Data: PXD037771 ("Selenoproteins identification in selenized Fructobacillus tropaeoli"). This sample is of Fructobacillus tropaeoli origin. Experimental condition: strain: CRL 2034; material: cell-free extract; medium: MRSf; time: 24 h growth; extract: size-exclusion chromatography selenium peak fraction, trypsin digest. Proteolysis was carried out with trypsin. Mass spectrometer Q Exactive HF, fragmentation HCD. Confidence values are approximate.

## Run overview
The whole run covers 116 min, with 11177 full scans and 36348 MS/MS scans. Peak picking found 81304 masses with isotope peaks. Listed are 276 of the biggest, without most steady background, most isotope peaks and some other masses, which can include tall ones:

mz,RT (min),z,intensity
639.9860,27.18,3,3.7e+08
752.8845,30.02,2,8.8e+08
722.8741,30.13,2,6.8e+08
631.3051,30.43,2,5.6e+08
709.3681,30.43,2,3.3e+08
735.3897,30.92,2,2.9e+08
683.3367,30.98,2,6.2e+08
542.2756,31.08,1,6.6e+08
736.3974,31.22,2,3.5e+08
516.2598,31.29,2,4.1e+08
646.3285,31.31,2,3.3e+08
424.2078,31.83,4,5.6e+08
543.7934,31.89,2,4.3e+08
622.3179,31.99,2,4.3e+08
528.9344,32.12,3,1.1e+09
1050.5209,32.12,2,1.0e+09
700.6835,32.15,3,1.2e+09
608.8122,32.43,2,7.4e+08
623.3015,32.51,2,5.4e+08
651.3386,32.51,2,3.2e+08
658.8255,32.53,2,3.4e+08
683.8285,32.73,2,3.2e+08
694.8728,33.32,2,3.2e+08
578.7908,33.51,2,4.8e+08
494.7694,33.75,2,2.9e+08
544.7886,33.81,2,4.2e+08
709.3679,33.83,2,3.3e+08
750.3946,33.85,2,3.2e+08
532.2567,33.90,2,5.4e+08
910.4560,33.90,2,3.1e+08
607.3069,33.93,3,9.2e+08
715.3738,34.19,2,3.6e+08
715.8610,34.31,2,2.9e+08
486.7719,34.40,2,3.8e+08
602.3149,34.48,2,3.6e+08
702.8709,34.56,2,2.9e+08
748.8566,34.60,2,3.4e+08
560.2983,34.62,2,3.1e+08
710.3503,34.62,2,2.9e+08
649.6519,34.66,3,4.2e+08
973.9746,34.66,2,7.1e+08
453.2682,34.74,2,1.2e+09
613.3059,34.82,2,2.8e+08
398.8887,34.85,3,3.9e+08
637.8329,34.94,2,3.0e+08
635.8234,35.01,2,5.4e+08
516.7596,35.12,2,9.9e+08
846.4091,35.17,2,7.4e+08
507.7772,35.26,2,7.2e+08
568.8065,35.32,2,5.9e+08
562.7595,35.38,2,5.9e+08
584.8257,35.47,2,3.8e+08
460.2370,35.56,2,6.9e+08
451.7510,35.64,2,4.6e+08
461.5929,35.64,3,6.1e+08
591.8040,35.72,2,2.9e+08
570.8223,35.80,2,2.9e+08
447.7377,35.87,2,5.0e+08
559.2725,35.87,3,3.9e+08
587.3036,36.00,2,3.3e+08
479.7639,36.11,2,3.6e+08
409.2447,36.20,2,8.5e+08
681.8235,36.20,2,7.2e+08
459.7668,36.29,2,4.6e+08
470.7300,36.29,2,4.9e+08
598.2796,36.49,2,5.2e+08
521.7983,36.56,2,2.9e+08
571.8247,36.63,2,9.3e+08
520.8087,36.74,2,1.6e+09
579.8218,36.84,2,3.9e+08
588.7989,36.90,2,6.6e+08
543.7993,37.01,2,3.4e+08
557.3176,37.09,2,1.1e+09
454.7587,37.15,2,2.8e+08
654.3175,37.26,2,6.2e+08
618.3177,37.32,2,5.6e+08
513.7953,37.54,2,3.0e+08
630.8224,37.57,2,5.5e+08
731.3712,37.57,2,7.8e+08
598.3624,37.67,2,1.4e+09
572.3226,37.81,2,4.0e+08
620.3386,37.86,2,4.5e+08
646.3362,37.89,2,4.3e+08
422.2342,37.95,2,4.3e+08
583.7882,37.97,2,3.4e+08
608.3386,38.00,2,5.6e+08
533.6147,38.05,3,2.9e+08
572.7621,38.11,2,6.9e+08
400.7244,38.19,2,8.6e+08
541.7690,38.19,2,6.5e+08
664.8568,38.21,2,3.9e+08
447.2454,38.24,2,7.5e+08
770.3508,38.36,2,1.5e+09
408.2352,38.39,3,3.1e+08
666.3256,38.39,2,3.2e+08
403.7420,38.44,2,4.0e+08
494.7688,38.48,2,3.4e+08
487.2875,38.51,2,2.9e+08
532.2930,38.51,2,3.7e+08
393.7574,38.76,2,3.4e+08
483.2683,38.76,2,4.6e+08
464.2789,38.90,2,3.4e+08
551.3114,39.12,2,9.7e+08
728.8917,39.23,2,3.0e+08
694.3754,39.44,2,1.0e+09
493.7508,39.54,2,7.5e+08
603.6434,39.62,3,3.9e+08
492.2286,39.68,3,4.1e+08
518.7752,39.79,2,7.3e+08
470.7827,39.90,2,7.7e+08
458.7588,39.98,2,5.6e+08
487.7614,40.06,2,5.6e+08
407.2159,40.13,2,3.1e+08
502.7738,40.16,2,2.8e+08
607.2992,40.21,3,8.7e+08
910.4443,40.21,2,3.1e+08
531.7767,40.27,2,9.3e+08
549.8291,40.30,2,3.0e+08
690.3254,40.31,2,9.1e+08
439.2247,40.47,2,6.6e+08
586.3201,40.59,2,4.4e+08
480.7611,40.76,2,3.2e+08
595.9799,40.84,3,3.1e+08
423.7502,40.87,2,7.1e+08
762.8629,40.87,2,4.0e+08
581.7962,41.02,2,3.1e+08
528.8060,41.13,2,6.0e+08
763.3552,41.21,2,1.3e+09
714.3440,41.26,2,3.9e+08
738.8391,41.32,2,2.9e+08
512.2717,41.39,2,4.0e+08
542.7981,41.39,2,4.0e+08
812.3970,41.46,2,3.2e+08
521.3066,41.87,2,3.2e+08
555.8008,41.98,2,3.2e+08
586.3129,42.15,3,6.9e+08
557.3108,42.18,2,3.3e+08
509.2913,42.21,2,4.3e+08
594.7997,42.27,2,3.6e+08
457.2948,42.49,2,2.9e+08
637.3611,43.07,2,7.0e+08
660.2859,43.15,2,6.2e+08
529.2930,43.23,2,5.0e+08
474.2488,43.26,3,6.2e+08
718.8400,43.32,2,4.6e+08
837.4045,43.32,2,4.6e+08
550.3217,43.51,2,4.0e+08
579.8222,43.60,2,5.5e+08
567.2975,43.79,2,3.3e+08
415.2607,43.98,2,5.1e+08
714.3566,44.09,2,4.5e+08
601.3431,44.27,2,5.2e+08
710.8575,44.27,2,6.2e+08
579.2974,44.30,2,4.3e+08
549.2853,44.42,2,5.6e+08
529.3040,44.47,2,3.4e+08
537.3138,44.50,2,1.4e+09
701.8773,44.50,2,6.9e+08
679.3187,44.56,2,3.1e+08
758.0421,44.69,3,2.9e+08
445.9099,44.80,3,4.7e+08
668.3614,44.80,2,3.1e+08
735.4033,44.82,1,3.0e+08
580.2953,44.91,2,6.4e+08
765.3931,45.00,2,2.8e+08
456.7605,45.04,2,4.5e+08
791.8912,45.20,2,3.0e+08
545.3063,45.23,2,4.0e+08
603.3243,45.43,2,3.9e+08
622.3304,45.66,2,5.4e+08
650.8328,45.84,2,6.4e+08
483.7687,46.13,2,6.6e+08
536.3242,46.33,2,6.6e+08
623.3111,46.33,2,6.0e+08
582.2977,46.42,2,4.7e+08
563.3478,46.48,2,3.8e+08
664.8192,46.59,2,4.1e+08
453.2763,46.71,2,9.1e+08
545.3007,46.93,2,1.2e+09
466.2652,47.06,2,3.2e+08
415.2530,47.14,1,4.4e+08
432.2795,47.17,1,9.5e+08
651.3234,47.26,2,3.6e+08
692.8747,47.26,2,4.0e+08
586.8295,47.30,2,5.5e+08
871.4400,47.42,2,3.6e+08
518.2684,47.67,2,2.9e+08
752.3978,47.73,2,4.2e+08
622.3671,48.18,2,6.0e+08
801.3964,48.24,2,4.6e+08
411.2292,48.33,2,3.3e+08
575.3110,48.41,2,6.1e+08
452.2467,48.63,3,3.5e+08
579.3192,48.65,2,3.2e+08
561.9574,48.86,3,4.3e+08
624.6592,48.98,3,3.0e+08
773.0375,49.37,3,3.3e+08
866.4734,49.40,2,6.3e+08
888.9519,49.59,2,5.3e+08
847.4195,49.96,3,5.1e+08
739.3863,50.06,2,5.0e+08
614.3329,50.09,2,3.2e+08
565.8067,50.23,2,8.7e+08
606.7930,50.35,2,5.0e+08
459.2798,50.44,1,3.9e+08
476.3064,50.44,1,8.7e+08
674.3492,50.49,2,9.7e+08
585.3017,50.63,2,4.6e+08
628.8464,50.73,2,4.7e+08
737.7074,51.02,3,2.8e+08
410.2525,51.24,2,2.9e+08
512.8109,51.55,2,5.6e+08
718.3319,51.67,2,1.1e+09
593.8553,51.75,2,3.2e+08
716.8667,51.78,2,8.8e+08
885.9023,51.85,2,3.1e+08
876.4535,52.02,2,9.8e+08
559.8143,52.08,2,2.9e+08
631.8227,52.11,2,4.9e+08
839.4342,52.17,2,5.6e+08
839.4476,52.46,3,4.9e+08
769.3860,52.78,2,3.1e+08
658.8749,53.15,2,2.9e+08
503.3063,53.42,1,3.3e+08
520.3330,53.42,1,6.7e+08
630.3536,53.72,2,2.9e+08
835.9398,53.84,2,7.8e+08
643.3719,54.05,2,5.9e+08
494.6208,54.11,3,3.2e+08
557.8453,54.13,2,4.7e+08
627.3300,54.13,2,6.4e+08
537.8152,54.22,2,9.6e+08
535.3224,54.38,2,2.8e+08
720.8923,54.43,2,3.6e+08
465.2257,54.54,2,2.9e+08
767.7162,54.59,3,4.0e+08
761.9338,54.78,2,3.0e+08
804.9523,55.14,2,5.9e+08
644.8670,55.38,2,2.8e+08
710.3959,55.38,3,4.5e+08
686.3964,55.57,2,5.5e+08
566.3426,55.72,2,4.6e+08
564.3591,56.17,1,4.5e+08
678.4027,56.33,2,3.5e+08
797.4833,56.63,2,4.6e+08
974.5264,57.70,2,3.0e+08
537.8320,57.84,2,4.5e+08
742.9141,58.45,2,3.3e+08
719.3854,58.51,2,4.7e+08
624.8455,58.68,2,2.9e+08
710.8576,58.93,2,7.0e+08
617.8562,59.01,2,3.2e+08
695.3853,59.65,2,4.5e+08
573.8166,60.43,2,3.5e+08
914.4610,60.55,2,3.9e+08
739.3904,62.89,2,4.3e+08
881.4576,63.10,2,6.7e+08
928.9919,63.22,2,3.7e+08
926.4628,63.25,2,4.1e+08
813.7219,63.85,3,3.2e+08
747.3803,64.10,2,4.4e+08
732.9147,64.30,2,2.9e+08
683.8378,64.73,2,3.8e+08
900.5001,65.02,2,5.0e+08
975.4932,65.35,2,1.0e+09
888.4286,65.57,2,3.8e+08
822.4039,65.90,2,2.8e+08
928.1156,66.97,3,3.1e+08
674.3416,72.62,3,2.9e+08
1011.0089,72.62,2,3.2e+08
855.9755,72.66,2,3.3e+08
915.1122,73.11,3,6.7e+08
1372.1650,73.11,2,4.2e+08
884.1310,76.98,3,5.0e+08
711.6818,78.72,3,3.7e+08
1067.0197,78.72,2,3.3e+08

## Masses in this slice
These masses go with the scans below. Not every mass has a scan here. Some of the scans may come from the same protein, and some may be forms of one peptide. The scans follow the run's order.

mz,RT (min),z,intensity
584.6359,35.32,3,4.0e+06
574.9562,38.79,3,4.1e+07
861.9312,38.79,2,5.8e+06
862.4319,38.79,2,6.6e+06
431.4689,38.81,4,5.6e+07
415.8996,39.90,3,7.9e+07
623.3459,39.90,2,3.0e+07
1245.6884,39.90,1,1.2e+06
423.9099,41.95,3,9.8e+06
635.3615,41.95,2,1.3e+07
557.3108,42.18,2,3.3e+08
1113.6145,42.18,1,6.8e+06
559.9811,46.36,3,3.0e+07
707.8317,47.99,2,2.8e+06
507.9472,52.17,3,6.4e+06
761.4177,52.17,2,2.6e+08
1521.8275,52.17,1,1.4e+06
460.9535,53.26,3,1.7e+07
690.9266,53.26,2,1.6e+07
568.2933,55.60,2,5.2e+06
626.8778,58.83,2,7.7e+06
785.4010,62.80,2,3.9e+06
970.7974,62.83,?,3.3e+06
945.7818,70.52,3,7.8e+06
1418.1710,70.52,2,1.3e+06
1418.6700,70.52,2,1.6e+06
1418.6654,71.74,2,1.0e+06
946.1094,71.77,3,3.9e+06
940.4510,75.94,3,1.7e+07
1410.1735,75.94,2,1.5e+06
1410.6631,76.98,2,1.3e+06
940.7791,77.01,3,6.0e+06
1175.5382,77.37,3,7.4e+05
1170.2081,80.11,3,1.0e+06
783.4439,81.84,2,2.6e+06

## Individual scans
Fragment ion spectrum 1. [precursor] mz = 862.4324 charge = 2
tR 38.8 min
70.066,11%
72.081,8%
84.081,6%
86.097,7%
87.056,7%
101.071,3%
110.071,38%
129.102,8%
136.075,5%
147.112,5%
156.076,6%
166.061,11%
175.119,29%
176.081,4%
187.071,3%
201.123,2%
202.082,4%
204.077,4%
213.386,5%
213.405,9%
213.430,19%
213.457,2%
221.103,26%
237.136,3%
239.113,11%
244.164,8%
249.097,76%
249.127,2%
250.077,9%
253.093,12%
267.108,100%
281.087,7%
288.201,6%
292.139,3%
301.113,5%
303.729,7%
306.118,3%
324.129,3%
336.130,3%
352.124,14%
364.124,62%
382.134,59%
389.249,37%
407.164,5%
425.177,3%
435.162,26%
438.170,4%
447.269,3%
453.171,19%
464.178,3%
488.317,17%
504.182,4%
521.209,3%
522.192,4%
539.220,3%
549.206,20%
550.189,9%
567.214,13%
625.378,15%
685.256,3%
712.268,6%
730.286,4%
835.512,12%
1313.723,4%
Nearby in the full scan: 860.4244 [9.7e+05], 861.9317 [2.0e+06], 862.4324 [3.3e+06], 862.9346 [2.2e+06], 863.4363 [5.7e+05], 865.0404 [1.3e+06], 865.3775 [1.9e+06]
Sequence: EHDANYSAPLHVTLR picked at isotope +1 - high
Peak labels: P immonium (70.066), V immonium (72.081), L/I immonium (86.097), N immonium (87.056), H immonium (110.071), Y immonium (136.075), y1 (175.119), int(DA) (187.071), int(VT) (201.123), int(HV) (237.136), a2 (239.113), b2-18 (249.097), int(HD) (253.093), b2 (267.108), y2 (288.201), int(DAN) (301.113), int(HDA) (324.129), b3-18 (364.124), b3 (382.134), y3 (389.249), a4 (425.177), b4-18 (435.162), int(HDAN) (438.170), int(PLHV) (447.269), b4 (453.171), int(DANY) (464.178), y4 (488.317), a5 (539.220), b5-18 (549.206), b5-17 (550.189), b5 (567.214), y5 (625.378), b6-18 (712.268), y7 (835.512)

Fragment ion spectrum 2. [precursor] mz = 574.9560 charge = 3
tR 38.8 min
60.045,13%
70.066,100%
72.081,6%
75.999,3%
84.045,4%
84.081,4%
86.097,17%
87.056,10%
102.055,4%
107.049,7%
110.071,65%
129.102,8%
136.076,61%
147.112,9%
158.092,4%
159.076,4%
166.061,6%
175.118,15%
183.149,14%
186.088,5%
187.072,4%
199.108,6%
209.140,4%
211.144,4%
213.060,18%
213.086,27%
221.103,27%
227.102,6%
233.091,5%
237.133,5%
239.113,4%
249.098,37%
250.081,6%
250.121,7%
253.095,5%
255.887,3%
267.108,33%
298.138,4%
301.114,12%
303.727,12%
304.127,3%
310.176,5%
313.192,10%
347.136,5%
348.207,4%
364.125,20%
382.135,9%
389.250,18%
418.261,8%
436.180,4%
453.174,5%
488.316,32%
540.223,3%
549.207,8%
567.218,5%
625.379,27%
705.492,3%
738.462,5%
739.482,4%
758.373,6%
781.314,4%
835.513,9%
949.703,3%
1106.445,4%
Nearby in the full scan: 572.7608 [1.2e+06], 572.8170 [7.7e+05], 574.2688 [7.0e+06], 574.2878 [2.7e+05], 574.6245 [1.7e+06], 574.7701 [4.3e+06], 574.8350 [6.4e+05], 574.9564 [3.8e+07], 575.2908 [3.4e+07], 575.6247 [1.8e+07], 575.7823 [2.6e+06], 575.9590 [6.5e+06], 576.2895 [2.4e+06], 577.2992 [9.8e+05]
Sequence: EHDANYSAPLHVTLR - high
Peak labels: S immonium (60.045), P immonium (70.066), V immonium (72.081), E-18 immonium (84.045), L/I immonium (86.097), N immonium (87.056), a1 (102.055), H immonium (110.071), Y immonium (136.076), y1-17 (158.092), int(SA) (159.076), y1 (175.118), int(PL-28) (183.149), int(AN) (186.088), int(DA) (187.072), int(HV-28) (209.140), int(PL) (211.144), int(HV) (237.133), a2 (239.113), b2-18 (249.098), int(HD) (253.095), b2 (267.108), int(DAN) (301.114), y5(2+) (313.192), b3-18 (364.125), b3 (382.135), y3 (389.250), y7(2+) (418.261), int(ANYS) (436.180), b4 (453.174), y4 (488.316), b5-18 (549.207), b5 (567.218), y5 (625.379), y6 (738.462), y7 (835.513)

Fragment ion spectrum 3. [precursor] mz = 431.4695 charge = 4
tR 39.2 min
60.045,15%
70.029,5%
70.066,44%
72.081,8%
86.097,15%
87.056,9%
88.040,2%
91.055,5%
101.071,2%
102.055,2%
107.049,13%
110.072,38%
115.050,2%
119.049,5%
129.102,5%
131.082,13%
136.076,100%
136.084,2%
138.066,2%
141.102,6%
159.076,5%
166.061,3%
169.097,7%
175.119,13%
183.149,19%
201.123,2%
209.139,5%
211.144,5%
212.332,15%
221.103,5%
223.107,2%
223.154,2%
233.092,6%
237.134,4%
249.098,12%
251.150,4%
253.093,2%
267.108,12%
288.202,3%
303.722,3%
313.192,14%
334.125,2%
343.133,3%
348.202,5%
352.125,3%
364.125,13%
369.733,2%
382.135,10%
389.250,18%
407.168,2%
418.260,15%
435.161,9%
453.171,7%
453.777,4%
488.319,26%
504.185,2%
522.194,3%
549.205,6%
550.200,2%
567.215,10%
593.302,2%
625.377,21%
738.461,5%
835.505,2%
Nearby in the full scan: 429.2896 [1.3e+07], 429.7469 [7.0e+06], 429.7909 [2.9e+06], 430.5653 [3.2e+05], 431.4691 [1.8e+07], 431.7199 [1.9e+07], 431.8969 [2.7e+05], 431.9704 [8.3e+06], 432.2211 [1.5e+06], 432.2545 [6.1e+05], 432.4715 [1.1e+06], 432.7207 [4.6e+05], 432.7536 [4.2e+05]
The same neutral mass as scan 2, at another charge and at about the same time. Shared peaks include scan 2's b5, y1, y3, y4, y5, y5(2+), y6 and y7(2+).
Sequence: EHDANYSAPLHVTLR - high
Peak labels: S immonium (60.045), P immonium (70.066), V immonium (72.081), L/I immonium (86.097), N immonium (87.056), D immonium (88.040), a1 (102.055), H immonium (110.072), int(SA-28) (131.082), Y immonium (136.076), int(AP-28) (141.102), int(SA) (159.076), int(AP) (169.097), y1 (175.119), int(PL-28) (183.149), int(VT) (201.123), int(HV-28) (209.139), int(PL) (211.144), int(LH-28) (223.154), int(HV) (237.134), b2-18 (249.098), int(LH) (251.150), int(HD) (253.093), b2 (267.108), y2 (288.202), y5(2+) (313.192), int(PLH) (348.202), b3-18 (364.125), y6(2+) (369.733), b3 (382.135), y3 (389.250), y7(2+) (418.260), b4-18 (435.161), b4 (453.171), y8(2+) (453.777), y4 (488.319), b5-18 (549.205), b5 (567.215), y5 (625.377), y6 (738.461)

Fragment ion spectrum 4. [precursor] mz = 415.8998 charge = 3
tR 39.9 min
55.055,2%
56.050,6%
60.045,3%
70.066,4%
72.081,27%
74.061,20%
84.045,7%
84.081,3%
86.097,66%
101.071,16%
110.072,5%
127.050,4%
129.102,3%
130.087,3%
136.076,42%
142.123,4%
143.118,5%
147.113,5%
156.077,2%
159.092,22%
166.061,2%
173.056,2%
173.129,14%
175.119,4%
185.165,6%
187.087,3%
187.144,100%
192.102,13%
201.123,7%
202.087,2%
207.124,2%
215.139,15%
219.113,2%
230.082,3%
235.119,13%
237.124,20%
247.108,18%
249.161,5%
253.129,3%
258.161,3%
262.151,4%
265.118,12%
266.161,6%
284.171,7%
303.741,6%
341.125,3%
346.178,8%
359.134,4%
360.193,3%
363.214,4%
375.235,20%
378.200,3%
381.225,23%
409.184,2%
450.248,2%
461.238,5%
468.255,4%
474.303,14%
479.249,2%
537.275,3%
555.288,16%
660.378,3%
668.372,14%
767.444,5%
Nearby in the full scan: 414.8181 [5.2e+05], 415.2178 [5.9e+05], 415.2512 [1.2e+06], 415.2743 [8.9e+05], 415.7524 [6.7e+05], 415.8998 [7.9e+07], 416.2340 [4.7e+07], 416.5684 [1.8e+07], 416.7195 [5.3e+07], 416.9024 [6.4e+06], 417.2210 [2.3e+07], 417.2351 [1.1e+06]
Sequence: TLYTVLSSPHK - high
Peak labels: S immonium (60.045), P immonium (70.066), V immonium (72.081), y1(2+) (74.061), K-17 immonium (84.081), L/I immonium (86.097), H immonium (110.072), y1-18 (129.102), y1-17 (130.087), Y immonium (136.076), y1 (147.113), int(TV-28) (173.129), a2 (187.144), int(TV) (201.123), int(PH-28) (207.124), b2 (215.139), int(PH) (235.119), int(YT-28) (237.124), int(YT-18) (247.108), int(YT) (265.118), y2-18 (266.161), y2 (284.171), b3-18 (360.193), y3-18 (363.214), b3 (378.200), y3 (381.225), int(SSPH) (409.184), y4-18 (450.248), b4-18 (461.238), y4 (468.255), b4 (479.249), y5-18 (537.275), y5 (555.288), y6 (668.372), y7 (767.444)
Likely interfering peptide: GDWVISR/2 at m/z 416.72, with b2 (173.056), y1 (175.119), y2 (262.151), b3 (359.134), y3 (375.235), y4 (474.303), y5 (660.378)

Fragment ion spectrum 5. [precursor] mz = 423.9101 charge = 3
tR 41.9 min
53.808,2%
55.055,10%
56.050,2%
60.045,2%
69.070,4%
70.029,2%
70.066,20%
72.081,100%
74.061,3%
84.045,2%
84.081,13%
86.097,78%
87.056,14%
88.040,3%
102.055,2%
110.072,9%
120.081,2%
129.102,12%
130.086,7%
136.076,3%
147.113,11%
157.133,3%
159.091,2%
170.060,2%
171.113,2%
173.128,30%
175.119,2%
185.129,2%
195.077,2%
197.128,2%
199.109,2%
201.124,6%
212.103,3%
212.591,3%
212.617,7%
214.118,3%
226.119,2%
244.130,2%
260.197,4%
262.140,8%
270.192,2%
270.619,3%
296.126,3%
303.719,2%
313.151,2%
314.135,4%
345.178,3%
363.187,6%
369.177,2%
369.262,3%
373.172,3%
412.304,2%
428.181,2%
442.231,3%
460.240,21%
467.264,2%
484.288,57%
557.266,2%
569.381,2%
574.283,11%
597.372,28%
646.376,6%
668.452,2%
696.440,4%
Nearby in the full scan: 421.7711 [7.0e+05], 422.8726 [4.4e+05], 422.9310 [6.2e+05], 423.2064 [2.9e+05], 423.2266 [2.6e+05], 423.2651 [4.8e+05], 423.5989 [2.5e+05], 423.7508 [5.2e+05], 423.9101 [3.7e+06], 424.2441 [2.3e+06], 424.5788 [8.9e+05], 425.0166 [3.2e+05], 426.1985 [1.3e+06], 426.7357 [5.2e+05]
Sequence: RLVDIVNPTDK - high
Peak labels: P immonium (70.066), V immonium (72.081), y1(2+) (74.061), K-17 immonium (84.081), L/I immonium (86.097), N immonium (87.056), D immonium (88.040), y1-18 (129.102), y1-17 (130.086), y1 (147.113), int(PT-28) (171.113), int(PT) (199.109), int(NP) (212.103), int(VN) (214.118), y2-18 (244.130), y2 (262.140), b2 (270.192), int(PTD-18) (296.126), int(NPT) (313.151), int(PTD) (314.135), y3-18 (345.178), y3 (363.187), b3 (369.262), int(NPTD) (428.181), y4-18 (442.231), y4 (460.240), b4-17 (467.264), b4 (484.288), a5 (569.381), y5 (574.283), b5 (597.372), b6 (696.440)

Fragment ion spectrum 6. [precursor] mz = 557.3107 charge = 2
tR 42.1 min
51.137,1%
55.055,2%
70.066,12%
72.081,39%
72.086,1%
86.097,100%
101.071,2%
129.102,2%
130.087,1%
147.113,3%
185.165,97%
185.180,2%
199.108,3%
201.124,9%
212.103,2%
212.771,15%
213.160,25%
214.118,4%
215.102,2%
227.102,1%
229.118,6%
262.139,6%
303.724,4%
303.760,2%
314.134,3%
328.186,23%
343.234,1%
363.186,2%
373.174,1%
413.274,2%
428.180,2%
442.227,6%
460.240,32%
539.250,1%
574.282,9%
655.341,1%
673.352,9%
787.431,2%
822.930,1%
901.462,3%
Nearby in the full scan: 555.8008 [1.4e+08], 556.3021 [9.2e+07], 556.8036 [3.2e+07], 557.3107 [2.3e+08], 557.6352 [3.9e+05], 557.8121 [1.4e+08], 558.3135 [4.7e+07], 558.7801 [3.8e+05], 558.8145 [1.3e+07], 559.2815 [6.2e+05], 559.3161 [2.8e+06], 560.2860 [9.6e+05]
Against scan 5, this peptide measures about 156.10 Da lighter. Shared peaks include scan 5's y1, y2, y3, y4 and y5. Shifted by that mass: scan 5's b3 to 213.160 (b2 here), b4 to 328.186 (b3 here).
Sequence: LVDIVNPTDK - high
Peak labels: P immonium (70.066), V immonium (72.081), L/I immonium (86.097), y1-18 (129.102), y1-17 (130.087), y1 (147.113), a2 (185.165), int(PT) (199.108), int(DI-28) (201.124), int(NP) (212.103), b2 (213.160), int(VN) (214.118), int(VD) (215.102), int(DI) (229.118), y2 (262.139), int(PTD) (314.134), b3 (328.186), y3 (363.186), int(NPTD) (428.180), y4-18 (442.227), y4 (460.240), y5 (574.282), y6-18 (655.341), y6 (673.352), y8 (901.462)

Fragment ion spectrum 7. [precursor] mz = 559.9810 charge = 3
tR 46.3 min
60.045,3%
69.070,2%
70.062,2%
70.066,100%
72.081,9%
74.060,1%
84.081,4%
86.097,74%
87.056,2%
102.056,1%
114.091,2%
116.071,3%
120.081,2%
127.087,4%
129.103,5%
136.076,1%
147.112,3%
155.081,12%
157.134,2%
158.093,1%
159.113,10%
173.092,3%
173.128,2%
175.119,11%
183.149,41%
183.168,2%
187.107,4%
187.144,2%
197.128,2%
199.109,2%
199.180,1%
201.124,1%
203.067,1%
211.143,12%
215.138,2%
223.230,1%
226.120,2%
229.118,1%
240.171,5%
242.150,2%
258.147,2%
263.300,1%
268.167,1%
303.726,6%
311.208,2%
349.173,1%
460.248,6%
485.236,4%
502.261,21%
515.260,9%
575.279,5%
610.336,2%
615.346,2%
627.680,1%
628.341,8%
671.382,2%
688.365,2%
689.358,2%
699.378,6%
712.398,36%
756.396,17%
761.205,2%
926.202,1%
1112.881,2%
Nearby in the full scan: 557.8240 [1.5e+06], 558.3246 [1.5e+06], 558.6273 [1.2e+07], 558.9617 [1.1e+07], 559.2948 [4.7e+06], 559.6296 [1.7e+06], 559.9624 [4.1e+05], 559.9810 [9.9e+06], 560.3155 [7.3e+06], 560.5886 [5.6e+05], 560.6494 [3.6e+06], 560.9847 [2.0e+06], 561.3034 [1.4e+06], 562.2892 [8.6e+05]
Sequence: RTGAEIAGPIPLPTER - high
Peak labels: P immonium (70.066), T immonium (74.060), L/I immonium (86.097), E immonium (102.056), int(GP-28) (127.087), int(GP) (155.081), b3(2+) (158.093), y1 (175.119), int(PI-28) (183.149), int(PT) (199.109), int(PI) (211.143), int(AGP) (226.120), int(IAG) (242.150), int(GPI) (268.167), y4-17 (485.236), y4 (502.261), b5 (515.260), b6-18 (610.336), y5 (615.346), b6 (628.341), a7 (671.382), b7 (699.378), y6 (712.398), b8 (756.396)

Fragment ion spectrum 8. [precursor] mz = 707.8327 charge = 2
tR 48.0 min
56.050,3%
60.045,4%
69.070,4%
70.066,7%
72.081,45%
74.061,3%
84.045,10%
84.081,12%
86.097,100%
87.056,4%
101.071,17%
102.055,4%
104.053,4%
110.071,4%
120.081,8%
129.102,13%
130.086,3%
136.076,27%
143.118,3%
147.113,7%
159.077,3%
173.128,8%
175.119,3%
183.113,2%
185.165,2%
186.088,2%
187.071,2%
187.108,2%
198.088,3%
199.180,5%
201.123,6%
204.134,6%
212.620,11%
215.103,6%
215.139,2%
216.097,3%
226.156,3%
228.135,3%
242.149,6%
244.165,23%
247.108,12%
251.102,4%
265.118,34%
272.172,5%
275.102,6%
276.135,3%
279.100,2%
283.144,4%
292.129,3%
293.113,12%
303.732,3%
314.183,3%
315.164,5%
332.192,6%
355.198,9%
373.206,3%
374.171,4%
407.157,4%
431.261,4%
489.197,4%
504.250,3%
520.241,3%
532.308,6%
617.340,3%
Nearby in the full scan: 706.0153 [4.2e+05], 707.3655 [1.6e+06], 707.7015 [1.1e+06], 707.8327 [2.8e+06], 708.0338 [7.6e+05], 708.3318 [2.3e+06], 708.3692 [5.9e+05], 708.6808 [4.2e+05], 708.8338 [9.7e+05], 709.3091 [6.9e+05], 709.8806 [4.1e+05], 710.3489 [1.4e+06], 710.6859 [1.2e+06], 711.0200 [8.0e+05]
Sequence: EYVDYQLMEPK - high
Peak labels: P immonium (70.066), V immonium (72.081), E-18 immonium (84.045), K-17 immonium (84.081), L/I immonium (86.097), Q immonium (101.071), a1 (102.055), M immonium (104.053), y1-18 (129.102), y1-17 (130.086), Y immonium (136.076), y1 (147.113), int(VD-28) (187.108), int(VD) (215.103), y2-18 (226.156), int(QL) (242.149), y2 (244.165), int(DY-28) (251.102), a2 (265.118), b2-18 (275.102), int(DY) (279.100), int(YQ) (292.129), b2 (293.113), y3-18 (355.198), y3 (373.206), b3-18 (374.171), int(DYQ) (407.157), b4-18 (489.197), y4 (504.250), int(DYQL) (520.241), y5 (617.340)

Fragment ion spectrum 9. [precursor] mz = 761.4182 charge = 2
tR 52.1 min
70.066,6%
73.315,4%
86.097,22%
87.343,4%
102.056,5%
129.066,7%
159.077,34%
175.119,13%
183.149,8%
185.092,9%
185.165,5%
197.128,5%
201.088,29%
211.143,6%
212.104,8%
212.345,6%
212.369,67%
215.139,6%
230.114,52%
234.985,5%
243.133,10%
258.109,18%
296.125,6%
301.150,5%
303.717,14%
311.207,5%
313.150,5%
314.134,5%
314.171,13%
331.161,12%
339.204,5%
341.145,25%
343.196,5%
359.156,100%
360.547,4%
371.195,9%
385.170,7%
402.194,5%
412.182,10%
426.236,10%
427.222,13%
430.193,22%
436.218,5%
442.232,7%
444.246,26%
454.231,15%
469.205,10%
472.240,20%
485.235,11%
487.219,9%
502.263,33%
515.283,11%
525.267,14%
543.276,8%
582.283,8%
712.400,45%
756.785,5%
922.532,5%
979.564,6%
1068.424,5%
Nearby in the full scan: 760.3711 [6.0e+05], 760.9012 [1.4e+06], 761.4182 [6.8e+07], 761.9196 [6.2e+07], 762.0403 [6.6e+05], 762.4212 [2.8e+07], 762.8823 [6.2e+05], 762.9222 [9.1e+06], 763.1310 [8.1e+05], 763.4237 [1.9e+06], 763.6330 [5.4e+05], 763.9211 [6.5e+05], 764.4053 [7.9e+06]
Against scan 7, the neutral mass is about 156.10 Da lighter. Shared peaks include that scan's y1, y4 and y6. Shifted by that mass: that scan's b5 to 359.156 (b4 here), b6 to 472.240 (b5 here), b7 to 543.276 (b6 here).
Sequence: TGAEIAGPIPLPTER - high
Peak labels: P immonium (70.066), L/I immonium (86.097), E immonium (102.056), int(GA) (129.066), b2 (159.077), y1 (175.119), int(PI-28) (183.149), int(AE) (201.088), int(PI) (211.143), b3-18 (212.104), int(EI-28) (215.139), b3 (230.114), int(EI) (243.133), int(GAE) (258.109), int(AEI) (314.171), a4 (331.161), int(IAGP) (339.204), b4-18 (341.145), b4 (359.156), int(GAEI) (371.195), a5 (444.246), b5-18 (454.231), b5 (472.240), y4-17 (485.235), y4 (502.263), a6 (515.283), b6-18 (525.267), b6 (543.276), b7-18 (582.283), y6 (712.400), y8 (922.532), y9 (979.564)

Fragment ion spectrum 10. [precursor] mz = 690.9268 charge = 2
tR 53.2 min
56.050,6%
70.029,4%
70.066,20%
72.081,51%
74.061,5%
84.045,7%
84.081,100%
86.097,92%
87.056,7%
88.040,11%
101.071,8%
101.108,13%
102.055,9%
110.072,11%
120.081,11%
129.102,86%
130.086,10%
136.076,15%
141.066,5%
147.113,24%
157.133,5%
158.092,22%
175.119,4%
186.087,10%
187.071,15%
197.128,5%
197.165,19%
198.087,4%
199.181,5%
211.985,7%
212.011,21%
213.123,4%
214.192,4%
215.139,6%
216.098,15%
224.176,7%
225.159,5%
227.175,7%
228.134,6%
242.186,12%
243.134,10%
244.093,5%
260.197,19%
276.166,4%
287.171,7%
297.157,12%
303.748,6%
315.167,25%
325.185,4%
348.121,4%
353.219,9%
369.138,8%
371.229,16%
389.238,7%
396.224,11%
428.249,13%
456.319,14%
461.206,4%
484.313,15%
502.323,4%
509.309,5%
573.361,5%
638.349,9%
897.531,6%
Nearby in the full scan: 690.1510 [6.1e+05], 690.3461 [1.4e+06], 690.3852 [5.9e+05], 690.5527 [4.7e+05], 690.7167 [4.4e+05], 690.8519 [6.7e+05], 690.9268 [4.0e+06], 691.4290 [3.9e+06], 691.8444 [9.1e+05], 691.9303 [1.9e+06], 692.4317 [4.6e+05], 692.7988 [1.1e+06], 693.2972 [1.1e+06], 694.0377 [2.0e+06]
Sequence: KLELPAGVAIEIK - high
Peak labels: P immonium (70.066), V immonium (72.081), E-18 immonium (84.045), K-17 immonium (84.081), L/I immonium (86.097), a1 (101.108), E immonium (102.055), y1-18 (129.102), y1-17 (130.086), y1 (147.113), a2 (214.192), b2-18 (224.176), b2-17 (225.159), int(AGV) (228.134), b2 (242.186), y2 (260.197), int(PAGV) (325.185), b3-18 (353.219), b3 (371.229), y3 (389.238), int(PAGVA) (396.224), a4 (456.319), b4 (484.313), y4 (502.323), int(PAGVAI) (509.309), y5 (573.361), y9 (897.531)

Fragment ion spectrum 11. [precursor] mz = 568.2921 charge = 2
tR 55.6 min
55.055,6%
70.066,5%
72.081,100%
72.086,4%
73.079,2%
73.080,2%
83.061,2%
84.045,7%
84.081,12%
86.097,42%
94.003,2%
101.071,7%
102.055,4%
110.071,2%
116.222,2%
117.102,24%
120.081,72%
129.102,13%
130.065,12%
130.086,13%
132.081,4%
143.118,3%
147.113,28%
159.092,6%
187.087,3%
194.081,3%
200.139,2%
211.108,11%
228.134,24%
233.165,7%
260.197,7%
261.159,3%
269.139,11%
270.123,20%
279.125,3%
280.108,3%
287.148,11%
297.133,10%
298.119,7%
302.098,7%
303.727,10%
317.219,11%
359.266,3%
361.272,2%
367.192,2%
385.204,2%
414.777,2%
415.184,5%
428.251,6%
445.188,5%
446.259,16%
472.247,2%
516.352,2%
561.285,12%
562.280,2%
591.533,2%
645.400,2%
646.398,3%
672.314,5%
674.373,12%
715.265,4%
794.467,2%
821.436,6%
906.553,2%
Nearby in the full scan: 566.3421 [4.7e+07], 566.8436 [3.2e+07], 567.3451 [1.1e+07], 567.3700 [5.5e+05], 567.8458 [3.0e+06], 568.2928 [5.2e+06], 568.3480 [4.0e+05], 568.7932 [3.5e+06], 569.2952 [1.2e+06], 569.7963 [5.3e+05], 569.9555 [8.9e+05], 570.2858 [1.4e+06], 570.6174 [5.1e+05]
Sequence: QWFLDEGIK - high
Peak labels: E-18 immonium (84.045), K-17 immonium (84.081), L/I immonium (86.097), a1 (101.071), E immonium (102.055), F immonium (120.081), y1-18 (129.102), y1-17 (130.086), y1 (147.113), W immonium (159.092), int(FL-28) (233.165), y2 (260.197), int(FL) (261.159), a2 (287.148), b2-18 (297.133), b2-17 (298.119), int(DEG) (302.098), y3 (317.219), int(LDEG) (415.184), y4-18 (428.251), b3-17 (445.188), y4 (446.259), y5 (561.285), b5-18 (672.314), y6 (674.373), y7 (821.436)

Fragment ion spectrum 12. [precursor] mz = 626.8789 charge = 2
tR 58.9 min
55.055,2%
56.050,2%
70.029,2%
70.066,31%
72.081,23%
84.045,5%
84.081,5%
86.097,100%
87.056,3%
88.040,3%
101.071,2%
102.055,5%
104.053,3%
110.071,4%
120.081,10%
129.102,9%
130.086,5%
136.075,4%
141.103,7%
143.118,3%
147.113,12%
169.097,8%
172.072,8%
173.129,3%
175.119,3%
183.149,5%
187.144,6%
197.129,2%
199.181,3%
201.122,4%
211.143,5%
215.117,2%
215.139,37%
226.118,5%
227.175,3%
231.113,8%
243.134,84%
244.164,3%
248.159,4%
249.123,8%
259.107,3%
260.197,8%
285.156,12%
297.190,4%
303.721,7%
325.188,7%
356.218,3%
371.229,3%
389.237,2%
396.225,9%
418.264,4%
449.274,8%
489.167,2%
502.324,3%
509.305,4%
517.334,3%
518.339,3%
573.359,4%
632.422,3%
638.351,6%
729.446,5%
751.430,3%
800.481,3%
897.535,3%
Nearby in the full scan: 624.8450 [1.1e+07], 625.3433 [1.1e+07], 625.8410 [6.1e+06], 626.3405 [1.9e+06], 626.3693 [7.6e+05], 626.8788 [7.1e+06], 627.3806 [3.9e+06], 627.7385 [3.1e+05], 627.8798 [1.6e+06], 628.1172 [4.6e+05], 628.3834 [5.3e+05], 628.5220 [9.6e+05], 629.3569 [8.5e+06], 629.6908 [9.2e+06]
Relative to scan 10, the neutral mass is about 128.10 Da lighter. Recurring here: that scan's y1, y2, y3, y4, y5 and y9. Shifted by that mass: that scan's b3 to 243.134 (b2 here), b4 to 356.218 (b3 here).
Sequence: LELPAGVAIEIK - high
Peak labels: P immonium (70.066), V immonium (72.081), E-18 immonium (84.045), K-17 immonium (84.081), L/I immonium (86.097), E immonium (102.055), y1-18 (129.102), y1-17 (130.086), int(PA-28) (141.103), y1 (147.113), int(PA) (169.097), int(LP-28) (183.149), int(LP) (211.143), a2 (215.139), int(PAG) (226.118), b2 (243.134), y2 (260.197), int(PAGV) (325.188), b3 (356.218), y3-18 (371.229), y3 (389.237), int(PAGVA) (396.225), y9(2+) (449.274), y4 (502.324), int(PAGVAI) (509.305), y5 (573.359), y7 (729.446), b8 (751.430), y8 (800.481), y9 (897.535)

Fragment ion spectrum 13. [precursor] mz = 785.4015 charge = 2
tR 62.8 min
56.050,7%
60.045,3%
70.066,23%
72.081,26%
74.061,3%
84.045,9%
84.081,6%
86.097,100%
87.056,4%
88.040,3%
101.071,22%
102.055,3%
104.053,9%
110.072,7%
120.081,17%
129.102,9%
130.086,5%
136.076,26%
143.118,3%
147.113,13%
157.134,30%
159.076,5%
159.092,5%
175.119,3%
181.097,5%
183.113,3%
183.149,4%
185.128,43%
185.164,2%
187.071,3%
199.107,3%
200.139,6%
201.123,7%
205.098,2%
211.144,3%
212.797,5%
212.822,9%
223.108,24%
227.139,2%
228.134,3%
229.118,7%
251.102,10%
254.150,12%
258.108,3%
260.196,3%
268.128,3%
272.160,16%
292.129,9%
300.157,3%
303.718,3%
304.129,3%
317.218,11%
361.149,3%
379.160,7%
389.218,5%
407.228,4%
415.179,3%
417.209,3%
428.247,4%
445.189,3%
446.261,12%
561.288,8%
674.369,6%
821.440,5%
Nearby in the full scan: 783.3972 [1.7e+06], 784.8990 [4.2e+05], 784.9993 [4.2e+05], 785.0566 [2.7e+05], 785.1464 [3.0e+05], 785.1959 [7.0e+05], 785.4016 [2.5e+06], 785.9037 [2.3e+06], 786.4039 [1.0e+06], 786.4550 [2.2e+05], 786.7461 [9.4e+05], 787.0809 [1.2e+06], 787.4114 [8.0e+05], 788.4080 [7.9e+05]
Compared with scan 11, this peptide measures about 434.22 Da heavier. The peaks in common include that scan's y1, y2, y3, y4, y5, y6 and y7.
Sequence: LASYQWFLDEGIK - high
Peak labels: S immonium (60.045), E-18 immonium (84.045), K-17 immonium (84.081), L/I immonium (86.097), D immonium (88.040), Q immonium (101.071), E immonium (102.055), F immonium (120.081), y1-18 (129.102), y1-17 (130.086), Y immonium (136.076), y1 (147.113), a2 (157.134), int(AS) (159.076), W immonium (159.092), b2 (185.128), int(EG) (187.071), int(LD-28) (201.123), int(SY-28) (223.108), int(LD) (229.118), int(SY) (251.102), b3-18 (254.150), y2 (260.196), b3 (272.160), int(YQ) (292.129), int(EGI) (300.157), y3 (317.218), int(SYQ-18) (361.149), int(SYQ) (379.160), int(LDEG) (415.179), b4-18 (417.209), y4-18 (428.247), y4 (446.261), y5 (561.288), y6 (674.369), y7 (821.440)

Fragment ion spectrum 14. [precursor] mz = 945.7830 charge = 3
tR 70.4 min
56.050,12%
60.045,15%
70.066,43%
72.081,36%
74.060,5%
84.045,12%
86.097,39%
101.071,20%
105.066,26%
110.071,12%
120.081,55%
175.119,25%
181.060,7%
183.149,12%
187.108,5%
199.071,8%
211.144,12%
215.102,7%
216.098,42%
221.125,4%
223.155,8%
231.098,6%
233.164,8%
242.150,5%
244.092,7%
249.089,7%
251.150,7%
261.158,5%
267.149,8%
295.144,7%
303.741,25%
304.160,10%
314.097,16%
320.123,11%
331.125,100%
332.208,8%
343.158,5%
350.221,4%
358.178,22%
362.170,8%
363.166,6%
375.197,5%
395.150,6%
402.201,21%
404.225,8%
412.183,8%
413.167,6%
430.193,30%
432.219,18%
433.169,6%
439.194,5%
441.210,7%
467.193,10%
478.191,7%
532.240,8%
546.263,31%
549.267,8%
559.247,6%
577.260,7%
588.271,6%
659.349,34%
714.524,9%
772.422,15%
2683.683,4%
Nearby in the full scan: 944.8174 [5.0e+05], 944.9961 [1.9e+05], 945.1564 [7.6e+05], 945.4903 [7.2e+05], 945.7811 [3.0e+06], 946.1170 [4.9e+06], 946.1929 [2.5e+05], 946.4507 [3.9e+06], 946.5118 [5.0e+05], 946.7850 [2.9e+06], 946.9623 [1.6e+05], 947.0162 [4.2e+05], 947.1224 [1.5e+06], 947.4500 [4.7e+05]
Sequence: SQDVFFGDFPLM(ox)TEQGTFIINGAER - fairly high
Peak labels: a1 (60.045), P immonium (70.066), V immonium (72.081), T immonium (74.060), E-18 immonium (84.045), L/I immonium (86.097), Q immonium (101.071), F immonium (120.081), y1 (175.119), int(PL-28) (183.149), int(DV-28) (187.108), b2-17 (199.071), int(PL) (211.144), int(DV) (215.102), b2 (216.098), int(TE) (231.098), int(FI-28) (233.164), int(QD) (244.092), int(M(ox)T) (249.089), int(FI) (261.158), int(FF-28) (267.149), int(FF) (295.144), y2 (304.160), b3-17 (314.097), int(FGD) (320.123), b3 (331.125), int(QDV) (343.158), int(PLM(ox)) (358.178), int(DVF) (362.170), y3 (375.197), a4 (402.201), b4-18 (412.183), b4-17 (413.167), b4 (430.193), y4 (432.219), int(FFGD) (467.193), y5 (546.263), a5 (549.267), b5-18 (559.247), b5 (577.260), int(PLM(ox)TE) (588.271), y6 (659.349), y7 (772.422)

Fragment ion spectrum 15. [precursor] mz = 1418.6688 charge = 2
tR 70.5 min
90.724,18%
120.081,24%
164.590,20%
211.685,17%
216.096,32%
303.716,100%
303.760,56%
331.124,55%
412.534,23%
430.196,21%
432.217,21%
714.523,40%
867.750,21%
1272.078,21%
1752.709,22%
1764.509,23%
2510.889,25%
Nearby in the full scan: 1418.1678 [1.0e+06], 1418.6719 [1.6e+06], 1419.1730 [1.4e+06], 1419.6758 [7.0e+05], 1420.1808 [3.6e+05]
Sequence: SQDVFFGDFPLM(ox)TEQGTFIINGAER picked at isotope +1 - low; alternatively SQDVFFGDFPLM(ox)TEQGTFIIN(deam)GAER - very low
The 1 Da shift has two readings: isotope or deamidation.
Peak labels, taking the likeliest candidate: F immonium (120.081), b2 (216.096), b3 (331.124), b4 (430.196), y4 (432.217)

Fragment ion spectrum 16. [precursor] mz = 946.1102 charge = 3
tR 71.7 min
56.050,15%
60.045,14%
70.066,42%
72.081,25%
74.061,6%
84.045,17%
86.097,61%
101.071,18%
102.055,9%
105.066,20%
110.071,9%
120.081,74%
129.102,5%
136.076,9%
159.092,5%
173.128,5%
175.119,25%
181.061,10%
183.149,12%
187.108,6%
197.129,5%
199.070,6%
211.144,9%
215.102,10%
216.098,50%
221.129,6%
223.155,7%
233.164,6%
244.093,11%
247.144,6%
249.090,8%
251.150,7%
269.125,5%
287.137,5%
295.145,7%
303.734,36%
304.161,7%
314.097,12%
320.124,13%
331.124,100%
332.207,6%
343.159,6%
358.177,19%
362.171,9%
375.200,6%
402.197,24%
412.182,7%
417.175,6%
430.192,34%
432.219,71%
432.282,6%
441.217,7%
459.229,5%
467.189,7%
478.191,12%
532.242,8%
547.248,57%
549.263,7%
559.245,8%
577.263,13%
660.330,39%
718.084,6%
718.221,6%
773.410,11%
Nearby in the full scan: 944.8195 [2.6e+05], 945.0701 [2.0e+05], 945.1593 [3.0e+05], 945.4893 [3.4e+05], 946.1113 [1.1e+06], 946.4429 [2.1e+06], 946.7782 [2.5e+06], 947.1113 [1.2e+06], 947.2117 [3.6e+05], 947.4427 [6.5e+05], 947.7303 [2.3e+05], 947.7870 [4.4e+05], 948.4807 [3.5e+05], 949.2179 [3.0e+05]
Compared with scan 14, the neutral mass is about 0.98 Da heavier. Shared peaks include scan 14's b2, b3, b4, b5, y1, y2, y3 and y4. Moved by the same mass: that scan's y5 to 547.248, y6 to 660.330, y7 to 773.410.
Sequence: SQDVFFGDFPLM(ox)TEQGTFIIN(deam)GAER - fairly high
Peak labels: a1 (60.045), P immonium (70.066), V immonium (72.081), T immonium (74.061), E-18 immonium (84.045), L/I immonium (86.097), Q immonium (101.071), E immonium (102.055), F immonium (120.081), y1 (175.119), int(PL-28) (183.149), int(DV-28) (187.108), b2-17 (199.070), int(PL) (211.144), int(DV) (215.102), b2 (216.098), int(QD) (244.093), int(VF) (247.144), int(M(ox)T) (249.090), y2-17 (287.137), int(FF) (295.145), y2 (304.161), b3-17 (314.097), int(FGD) (320.124), b3 (331.124), int(QDV) (343.159), int(PLM(ox)) (358.177), int(DVF) (362.171), y3 (375.200), a4 (402.197), b4-18 (412.182), int(GDFP) (417.175), b4 (430.192), y4 (432.219), int(PLM(ox)T) (459.229), int(FFGD) (467.189), y5 (547.248), a5 (549.263), b5-18 (559.245), b5 (577.263), y6 (660.330), y7 (773.410)

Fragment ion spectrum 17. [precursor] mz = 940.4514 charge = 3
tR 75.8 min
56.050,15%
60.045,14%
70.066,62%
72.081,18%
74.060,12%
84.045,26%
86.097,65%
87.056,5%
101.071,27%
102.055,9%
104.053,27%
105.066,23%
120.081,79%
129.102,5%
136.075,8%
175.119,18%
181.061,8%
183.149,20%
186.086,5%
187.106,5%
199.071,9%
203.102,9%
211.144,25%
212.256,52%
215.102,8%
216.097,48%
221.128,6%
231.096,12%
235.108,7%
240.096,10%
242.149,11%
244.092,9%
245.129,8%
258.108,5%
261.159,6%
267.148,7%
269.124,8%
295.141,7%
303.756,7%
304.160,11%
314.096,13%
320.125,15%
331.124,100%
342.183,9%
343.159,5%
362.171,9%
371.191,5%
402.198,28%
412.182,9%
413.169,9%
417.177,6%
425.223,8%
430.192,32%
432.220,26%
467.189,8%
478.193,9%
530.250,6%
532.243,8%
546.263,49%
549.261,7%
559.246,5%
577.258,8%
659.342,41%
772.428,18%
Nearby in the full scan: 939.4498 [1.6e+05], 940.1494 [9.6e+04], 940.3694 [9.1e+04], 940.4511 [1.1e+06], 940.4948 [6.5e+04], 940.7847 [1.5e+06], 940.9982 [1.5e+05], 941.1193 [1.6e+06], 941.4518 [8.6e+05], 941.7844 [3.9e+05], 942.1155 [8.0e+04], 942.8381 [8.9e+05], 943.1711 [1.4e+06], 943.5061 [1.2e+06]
Relative to scan 14, this peptide measures about 15.99 Da lighter. Shared peaks include scan 14's b4, b5, y1, y2, y4, y5, y6 and y7.
Sequence: SQDVFFGDFPLMTEQGTFIINGAER - fairly high
Peak labels: a1 (60.045), P immonium (70.066), V immonium (72.081), T immonium (74.060), E-18 immonium (84.045), L/I immonium (86.097), N immonium (87.056), Q immonium (101.071), E immonium (102.055), M immonium (104.053), F immonium (120.081), y1 (175.119), int(PL-28) (183.149), int(QG) (186.086), int(DV-28) (187.106), b2-17 (199.071), int(TE-28) (203.102), int(PL) (211.144), int(DV) (215.102), b2 (216.097), int(TE) (231.096), int(EQ-18) (240.096), int(QD) (244.092), int(FP) (245.129), int(EQ) (258.108), int(FI) (261.159), int(FF-28) (267.148), int(FF) (295.141), y2 (304.160), b3-17 (314.096), int(FGD) (320.125), b3 (331.124), int(PLM) (342.183), int(QDV) (343.159), int(DVF) (362.171), a4 (402.198), b4-18 (412.182), b4-17 (413.169), int(GDFP) (417.177), b4 (430.192), y4 (432.220), int(FFGD) (467.189), y5 (546.263), b5-18 (559.246), b5 (577.258), y6 (659.342), y7 (772.428)

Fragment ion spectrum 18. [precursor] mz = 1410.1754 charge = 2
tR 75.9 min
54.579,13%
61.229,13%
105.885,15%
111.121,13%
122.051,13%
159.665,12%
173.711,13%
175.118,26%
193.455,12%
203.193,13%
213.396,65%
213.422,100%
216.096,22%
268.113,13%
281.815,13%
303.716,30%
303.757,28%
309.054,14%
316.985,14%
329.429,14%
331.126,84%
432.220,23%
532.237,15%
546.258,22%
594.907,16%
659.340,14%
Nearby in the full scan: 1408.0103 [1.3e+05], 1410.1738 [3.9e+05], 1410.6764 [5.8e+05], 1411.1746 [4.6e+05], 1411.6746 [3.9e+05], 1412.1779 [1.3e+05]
The same neutral mass as scan 17, in a different charge state and at about the same time. Recurring here: that scan's b2, b3, y1, y4, y5 and y6.
Sequence: SQDVFFGDFPLMTEQGTFIINGAER - fairly high
Peak labels: y1 (175.118), b2 (216.096), b3 (331.126), y4 (432.220), y5 (546.258), y6 (659.340)

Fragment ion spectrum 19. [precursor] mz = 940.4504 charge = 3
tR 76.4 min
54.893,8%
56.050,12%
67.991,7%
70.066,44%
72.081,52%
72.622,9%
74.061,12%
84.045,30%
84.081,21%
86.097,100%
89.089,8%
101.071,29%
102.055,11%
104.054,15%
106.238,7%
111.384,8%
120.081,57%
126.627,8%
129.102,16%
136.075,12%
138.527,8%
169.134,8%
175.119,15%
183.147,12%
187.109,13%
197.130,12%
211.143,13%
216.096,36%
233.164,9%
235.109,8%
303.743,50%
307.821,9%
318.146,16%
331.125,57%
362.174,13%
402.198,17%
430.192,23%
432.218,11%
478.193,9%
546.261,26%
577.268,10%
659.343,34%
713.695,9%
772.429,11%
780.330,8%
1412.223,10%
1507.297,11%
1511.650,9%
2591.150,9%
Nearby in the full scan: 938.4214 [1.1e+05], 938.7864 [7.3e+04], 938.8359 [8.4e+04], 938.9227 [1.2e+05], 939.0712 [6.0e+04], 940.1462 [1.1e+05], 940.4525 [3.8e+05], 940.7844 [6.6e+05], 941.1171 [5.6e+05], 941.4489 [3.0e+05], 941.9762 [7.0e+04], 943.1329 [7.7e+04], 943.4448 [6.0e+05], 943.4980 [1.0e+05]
The same precursor as scan 17. Recurring here: scan 17's b2, b3, b4, y1, y4, y5, y6 and y7.
Sequence: SQDVFFGDFPLMTEQGTFIINGAER - fairly high
Peak labels: P immonium (70.066), V immonium (72.081), T immonium (74.061), E-18 immonium (84.045), L/I immonium (86.097), Q immonium (101.071), E immonium (102.055), M immonium (104.054), F immonium (120.081), y1 (175.119), int(PL-28) (183.147), int(PL) (211.143), b2 (216.096), b3 (331.125), a4 (402.198), b4 (430.192), y4 (432.218), y5 (546.261), y6 (659.343), y7 (772.429)

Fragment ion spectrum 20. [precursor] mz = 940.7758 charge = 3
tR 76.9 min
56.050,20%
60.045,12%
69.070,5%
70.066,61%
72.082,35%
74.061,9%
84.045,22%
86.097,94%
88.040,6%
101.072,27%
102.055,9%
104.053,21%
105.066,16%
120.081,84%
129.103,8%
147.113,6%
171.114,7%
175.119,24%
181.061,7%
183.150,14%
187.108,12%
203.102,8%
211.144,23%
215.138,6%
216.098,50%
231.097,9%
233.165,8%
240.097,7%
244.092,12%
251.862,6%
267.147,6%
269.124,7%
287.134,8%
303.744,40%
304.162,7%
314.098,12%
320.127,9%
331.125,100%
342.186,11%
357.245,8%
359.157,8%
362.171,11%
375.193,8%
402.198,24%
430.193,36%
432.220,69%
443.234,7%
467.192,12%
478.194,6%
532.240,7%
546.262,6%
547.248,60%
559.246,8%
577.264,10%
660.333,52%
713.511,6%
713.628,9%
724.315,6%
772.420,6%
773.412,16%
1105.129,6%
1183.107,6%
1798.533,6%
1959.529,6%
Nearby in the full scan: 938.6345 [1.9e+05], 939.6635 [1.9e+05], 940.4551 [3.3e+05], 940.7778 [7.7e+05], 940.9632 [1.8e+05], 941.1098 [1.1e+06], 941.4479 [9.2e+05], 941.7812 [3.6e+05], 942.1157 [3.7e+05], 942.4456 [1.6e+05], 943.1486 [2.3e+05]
Compared with scan 18, the neutral mass is about 0.97 Da heavier. The peaks in common include scan 18's b2, b3, y1 and y4.
Sequence: SQDVFFGDFPLMTEQGTFIIN(deam)GAER - fairly high
Peak labels: a1 (60.045), P immonium (70.066), V immonium (72.082), T immonium (74.061), E-18 immonium (84.045), L/I immonium (86.097), D immonium (88.040), Q immonium (101.072), E immonium (102.055), M immonium (104.053), F immonium (120.081), y1 (175.119), int(PL-28) (183.150), int(TE-28) (203.102), int(PL) (211.144), b2 (216.098), int(TE) (231.097), int(QD) (244.092), y2-17 (287.134), y2 (304.162), b3-17 (314.098), int(FGD) (320.127), b3 (331.125), int(PLM) (342.186), int(TEQ) (359.157), int(DVF) (362.171), a4 (402.198), b4 (430.193), y4 (432.220), int(PLMT) (443.234), int(FFGD) (467.192), y5 (547.248), b5-18 (559.246), b5 (577.264), y6 (660.333), y7 (773.412)

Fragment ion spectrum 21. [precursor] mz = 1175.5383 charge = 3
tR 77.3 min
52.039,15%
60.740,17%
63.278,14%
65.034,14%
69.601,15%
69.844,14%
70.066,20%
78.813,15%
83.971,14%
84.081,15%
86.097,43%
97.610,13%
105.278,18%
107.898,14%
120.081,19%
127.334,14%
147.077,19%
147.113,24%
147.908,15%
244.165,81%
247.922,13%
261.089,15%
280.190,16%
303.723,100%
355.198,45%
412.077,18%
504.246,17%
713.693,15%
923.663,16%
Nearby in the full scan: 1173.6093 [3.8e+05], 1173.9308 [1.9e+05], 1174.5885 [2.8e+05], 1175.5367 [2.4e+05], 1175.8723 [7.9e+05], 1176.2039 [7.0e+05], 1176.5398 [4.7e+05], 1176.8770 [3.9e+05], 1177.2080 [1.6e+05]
Sequence: EMFNDIM(ox)PIEDFQGNLSLEYVDYQLMEPK - low; alternatively EM(ox)FNDIMPIEDFQGNLSLEYVDYQLMEPK - very low
The site of the modification is ambiguous.
Peak labels, taking the likeliest candidate: P immonium (70.066), K-17 immonium (84.081), L/I immonium (86.097), F immonium (120.081), y1 (147.113), y2 (244.165), b2 (261.089), y3-18 (355.198), y4 (504.246)

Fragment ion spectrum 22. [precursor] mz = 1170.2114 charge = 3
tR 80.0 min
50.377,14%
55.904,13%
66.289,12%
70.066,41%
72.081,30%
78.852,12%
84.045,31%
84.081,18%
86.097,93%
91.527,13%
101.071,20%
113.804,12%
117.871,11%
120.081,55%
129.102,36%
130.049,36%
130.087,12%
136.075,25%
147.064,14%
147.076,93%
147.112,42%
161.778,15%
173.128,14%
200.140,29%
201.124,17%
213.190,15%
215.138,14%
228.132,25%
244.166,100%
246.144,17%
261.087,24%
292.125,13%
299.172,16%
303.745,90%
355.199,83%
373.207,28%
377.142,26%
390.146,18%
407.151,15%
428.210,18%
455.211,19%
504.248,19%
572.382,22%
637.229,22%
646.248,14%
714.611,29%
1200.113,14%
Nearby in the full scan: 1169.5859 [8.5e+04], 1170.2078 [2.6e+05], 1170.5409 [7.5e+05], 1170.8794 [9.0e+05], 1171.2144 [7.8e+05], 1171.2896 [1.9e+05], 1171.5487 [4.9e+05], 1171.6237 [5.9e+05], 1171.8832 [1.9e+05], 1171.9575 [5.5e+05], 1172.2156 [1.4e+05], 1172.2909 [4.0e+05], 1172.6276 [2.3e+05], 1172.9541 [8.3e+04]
Against scan 8, the neutral mass is about 2093.96 Da heavier. Shared peaks include scan 8's y1, y2, y3 and y4.
Sequence: EMFNDIMPIEDFQGNLSLEYVDYQLMEPK - low
Peak labels: P immonium (70.066), V immonium (72.081), E-18 immonium (84.045), K-17 immonium (84.081), L/I immonium (86.097), Q immonium (101.071), F immonium (120.081), y1-18 (129.102), y1-17 (130.087), Y immonium (136.075), y1 (147.112), int(LS-28) (173.128), int(NL-28) (200.140), int(LS) (201.124), int(NL) (228.132), y2 (244.166), b2 (261.087), y3-18 (355.199), y3 (373.207), int(FND) (377.142), b3-18 (390.146), int(PIED) (455.211), y4 (504.248), b5 (637.229)

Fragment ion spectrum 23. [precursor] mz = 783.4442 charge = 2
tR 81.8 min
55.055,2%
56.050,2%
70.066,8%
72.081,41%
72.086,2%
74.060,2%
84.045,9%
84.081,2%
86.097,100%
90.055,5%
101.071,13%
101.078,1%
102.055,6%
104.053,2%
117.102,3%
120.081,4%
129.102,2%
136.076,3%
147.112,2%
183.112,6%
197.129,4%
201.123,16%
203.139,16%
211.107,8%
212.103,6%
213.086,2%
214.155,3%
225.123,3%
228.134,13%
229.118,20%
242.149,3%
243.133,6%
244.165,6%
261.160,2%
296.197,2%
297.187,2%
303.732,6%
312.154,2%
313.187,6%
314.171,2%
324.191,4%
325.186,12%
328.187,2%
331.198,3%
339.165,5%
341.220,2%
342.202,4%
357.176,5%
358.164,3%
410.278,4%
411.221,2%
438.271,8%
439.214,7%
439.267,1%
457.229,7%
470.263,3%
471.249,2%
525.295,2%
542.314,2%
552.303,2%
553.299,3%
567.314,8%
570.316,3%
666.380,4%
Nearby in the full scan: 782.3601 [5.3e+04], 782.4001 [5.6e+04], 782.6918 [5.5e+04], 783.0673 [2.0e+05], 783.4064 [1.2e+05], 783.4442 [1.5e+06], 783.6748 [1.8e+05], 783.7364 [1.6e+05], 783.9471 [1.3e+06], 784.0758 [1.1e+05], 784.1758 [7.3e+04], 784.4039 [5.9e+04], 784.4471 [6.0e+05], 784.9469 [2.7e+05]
Sequence: EVLDLPNLIEVQLA - high
Peak labels: P immonium (70.066), V immonium (72.081), E-18 immonium (84.045), L/I immonium (86.097), y1 (90.055), Q immonium (101.071), a1 (102.055), a2 (201.123), y2 (203.139), b2-18 (211.107), int(PN) (212.103), int(QL-28) (214.155), int(IE-18) (225.123), int(NL) (228.134), b2 (229.118), int(QL) (242.149), int(IE) (243.133), y3-18 (313.187), y3-17 (314.171), b3-18 (324.191), int(LPN) (325.186), int(VLD) (328.187), y3 (331.198), int(EVQ-18) (339.165), int(NLI) (341.220), b3 (342.202), int(EVQ) (357.176), int(LPNL) (438.271), b4-18 (439.214), b4 (457.229), int(NLIE) (470.263), b5-18 (552.303), int(PNLIE) (567.314), b5 (570.316), int(PNLIEV) (666.380)

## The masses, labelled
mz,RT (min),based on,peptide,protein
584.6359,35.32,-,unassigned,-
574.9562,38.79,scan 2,EHDANYSAPLHVTLR,rpoB
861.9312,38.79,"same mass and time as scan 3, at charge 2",EHDANYSAPLHVTLR,rpoB
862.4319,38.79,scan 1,EHDANYSAPLHVTLR picked at isotope +1,rpoB
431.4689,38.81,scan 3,EHDANYSAPLHVTLR,rpoB
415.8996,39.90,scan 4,TLYTVLSSPHK,rpsJ
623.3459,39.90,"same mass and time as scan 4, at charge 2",TLYTVLSSPHK,rpsJ
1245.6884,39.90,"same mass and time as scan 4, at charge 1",TLYTVLSSPHK,rpsJ
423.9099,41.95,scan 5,RLVDIVNPTDK,rpsJ
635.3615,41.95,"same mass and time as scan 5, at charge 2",RLVDIVNPTDK,rpsJ
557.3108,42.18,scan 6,LVDIVNPTDK,rpsJ
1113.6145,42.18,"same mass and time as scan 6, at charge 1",LVDIVNPTDK,rpsJ
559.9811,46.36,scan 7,RTGAEIAGPIPLPTER,rpsJ
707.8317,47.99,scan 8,EYVDYQLMEPK,rpoB
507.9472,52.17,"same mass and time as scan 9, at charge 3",TGAEIAGPIPLPTER,rpsJ
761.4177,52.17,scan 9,TGAEIAGPIPLPTER,rpsJ
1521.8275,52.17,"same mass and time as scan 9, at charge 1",TGAEIAGPIPLPTER,rpsJ
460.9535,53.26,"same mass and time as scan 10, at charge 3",KLELPAGVAIEIK,rpsJ
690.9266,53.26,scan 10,KLELPAGVAIEIK,rpsJ
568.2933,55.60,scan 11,QWFLDEGIK,rpoB
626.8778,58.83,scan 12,LELPAGVAIEIK,rpsJ
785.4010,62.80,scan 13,LASYQWFLDEGIK,rpoB
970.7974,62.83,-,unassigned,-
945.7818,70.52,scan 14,SQDVFFGDFPLM(ox)TEQGTFIINGAER,rpoB
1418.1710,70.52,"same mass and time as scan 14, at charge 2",SQDVFFGDFPLM(ox)TEQGTFIINGAER,rpoB
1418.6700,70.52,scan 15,SQDVFFGDFPLM(ox)TEQGTFIINGAER picked at isotope +1 (uncertain),"rpoB, if the peptide is right"
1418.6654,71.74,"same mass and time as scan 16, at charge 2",SQDVFFGDFPLM(ox)TEQGTFIIN(deam)GAER,rpoB
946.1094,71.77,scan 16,SQDVFFGDFPLM(ox)TEQGTFIIN(deam)GAER,rpoB
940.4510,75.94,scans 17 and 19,SQDVFFGDFPLMTEQGTFIINGAER,rpoB
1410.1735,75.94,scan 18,SQDVFFGDFPLMTEQGTFIINGAER,rpoB
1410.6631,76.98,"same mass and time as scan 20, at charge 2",SQDVFFGDFPLMTEQGTFIIN(deam)GAER,rpoB
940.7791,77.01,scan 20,SQDVFFGDFPLMTEQGTFIIN(deam)GAER,rpoB
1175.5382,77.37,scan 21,EMFNDIM(ox)PIEDFQGNLSLEYVDYQLMEPK (only a guess),"rpoB, if the peptide is right"
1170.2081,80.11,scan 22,EMFNDIMPIEDFQGNLSLEYVDYQLMEPK (uncertain),"rpoB, if the peptide is right"
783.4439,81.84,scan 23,EVLDLPNLIEVQLA,rpoB

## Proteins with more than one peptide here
- Scans 1, 2, 3, 8, 11, 13, 14, 16, 17, 18, 19, 20 and 23: 6 peptides of DNA-directed RNA polymerase subunit beta (rpoB, A0A3F3HHE0). These scans cover residues 22-46, 65-75, 83-97 and 108-132 of its 1205 residues. Scans 15, 21 and 22 may belong here too.
- Scans 4, 5, 6, 7, 9, 10 and 12: 7 peptides of Small ribosomal subunit protein uS10 (rpsJ, A0A3F3HGQ8). These scans cover residues 31-57, 72-82 and 89-101 of its 102 residues.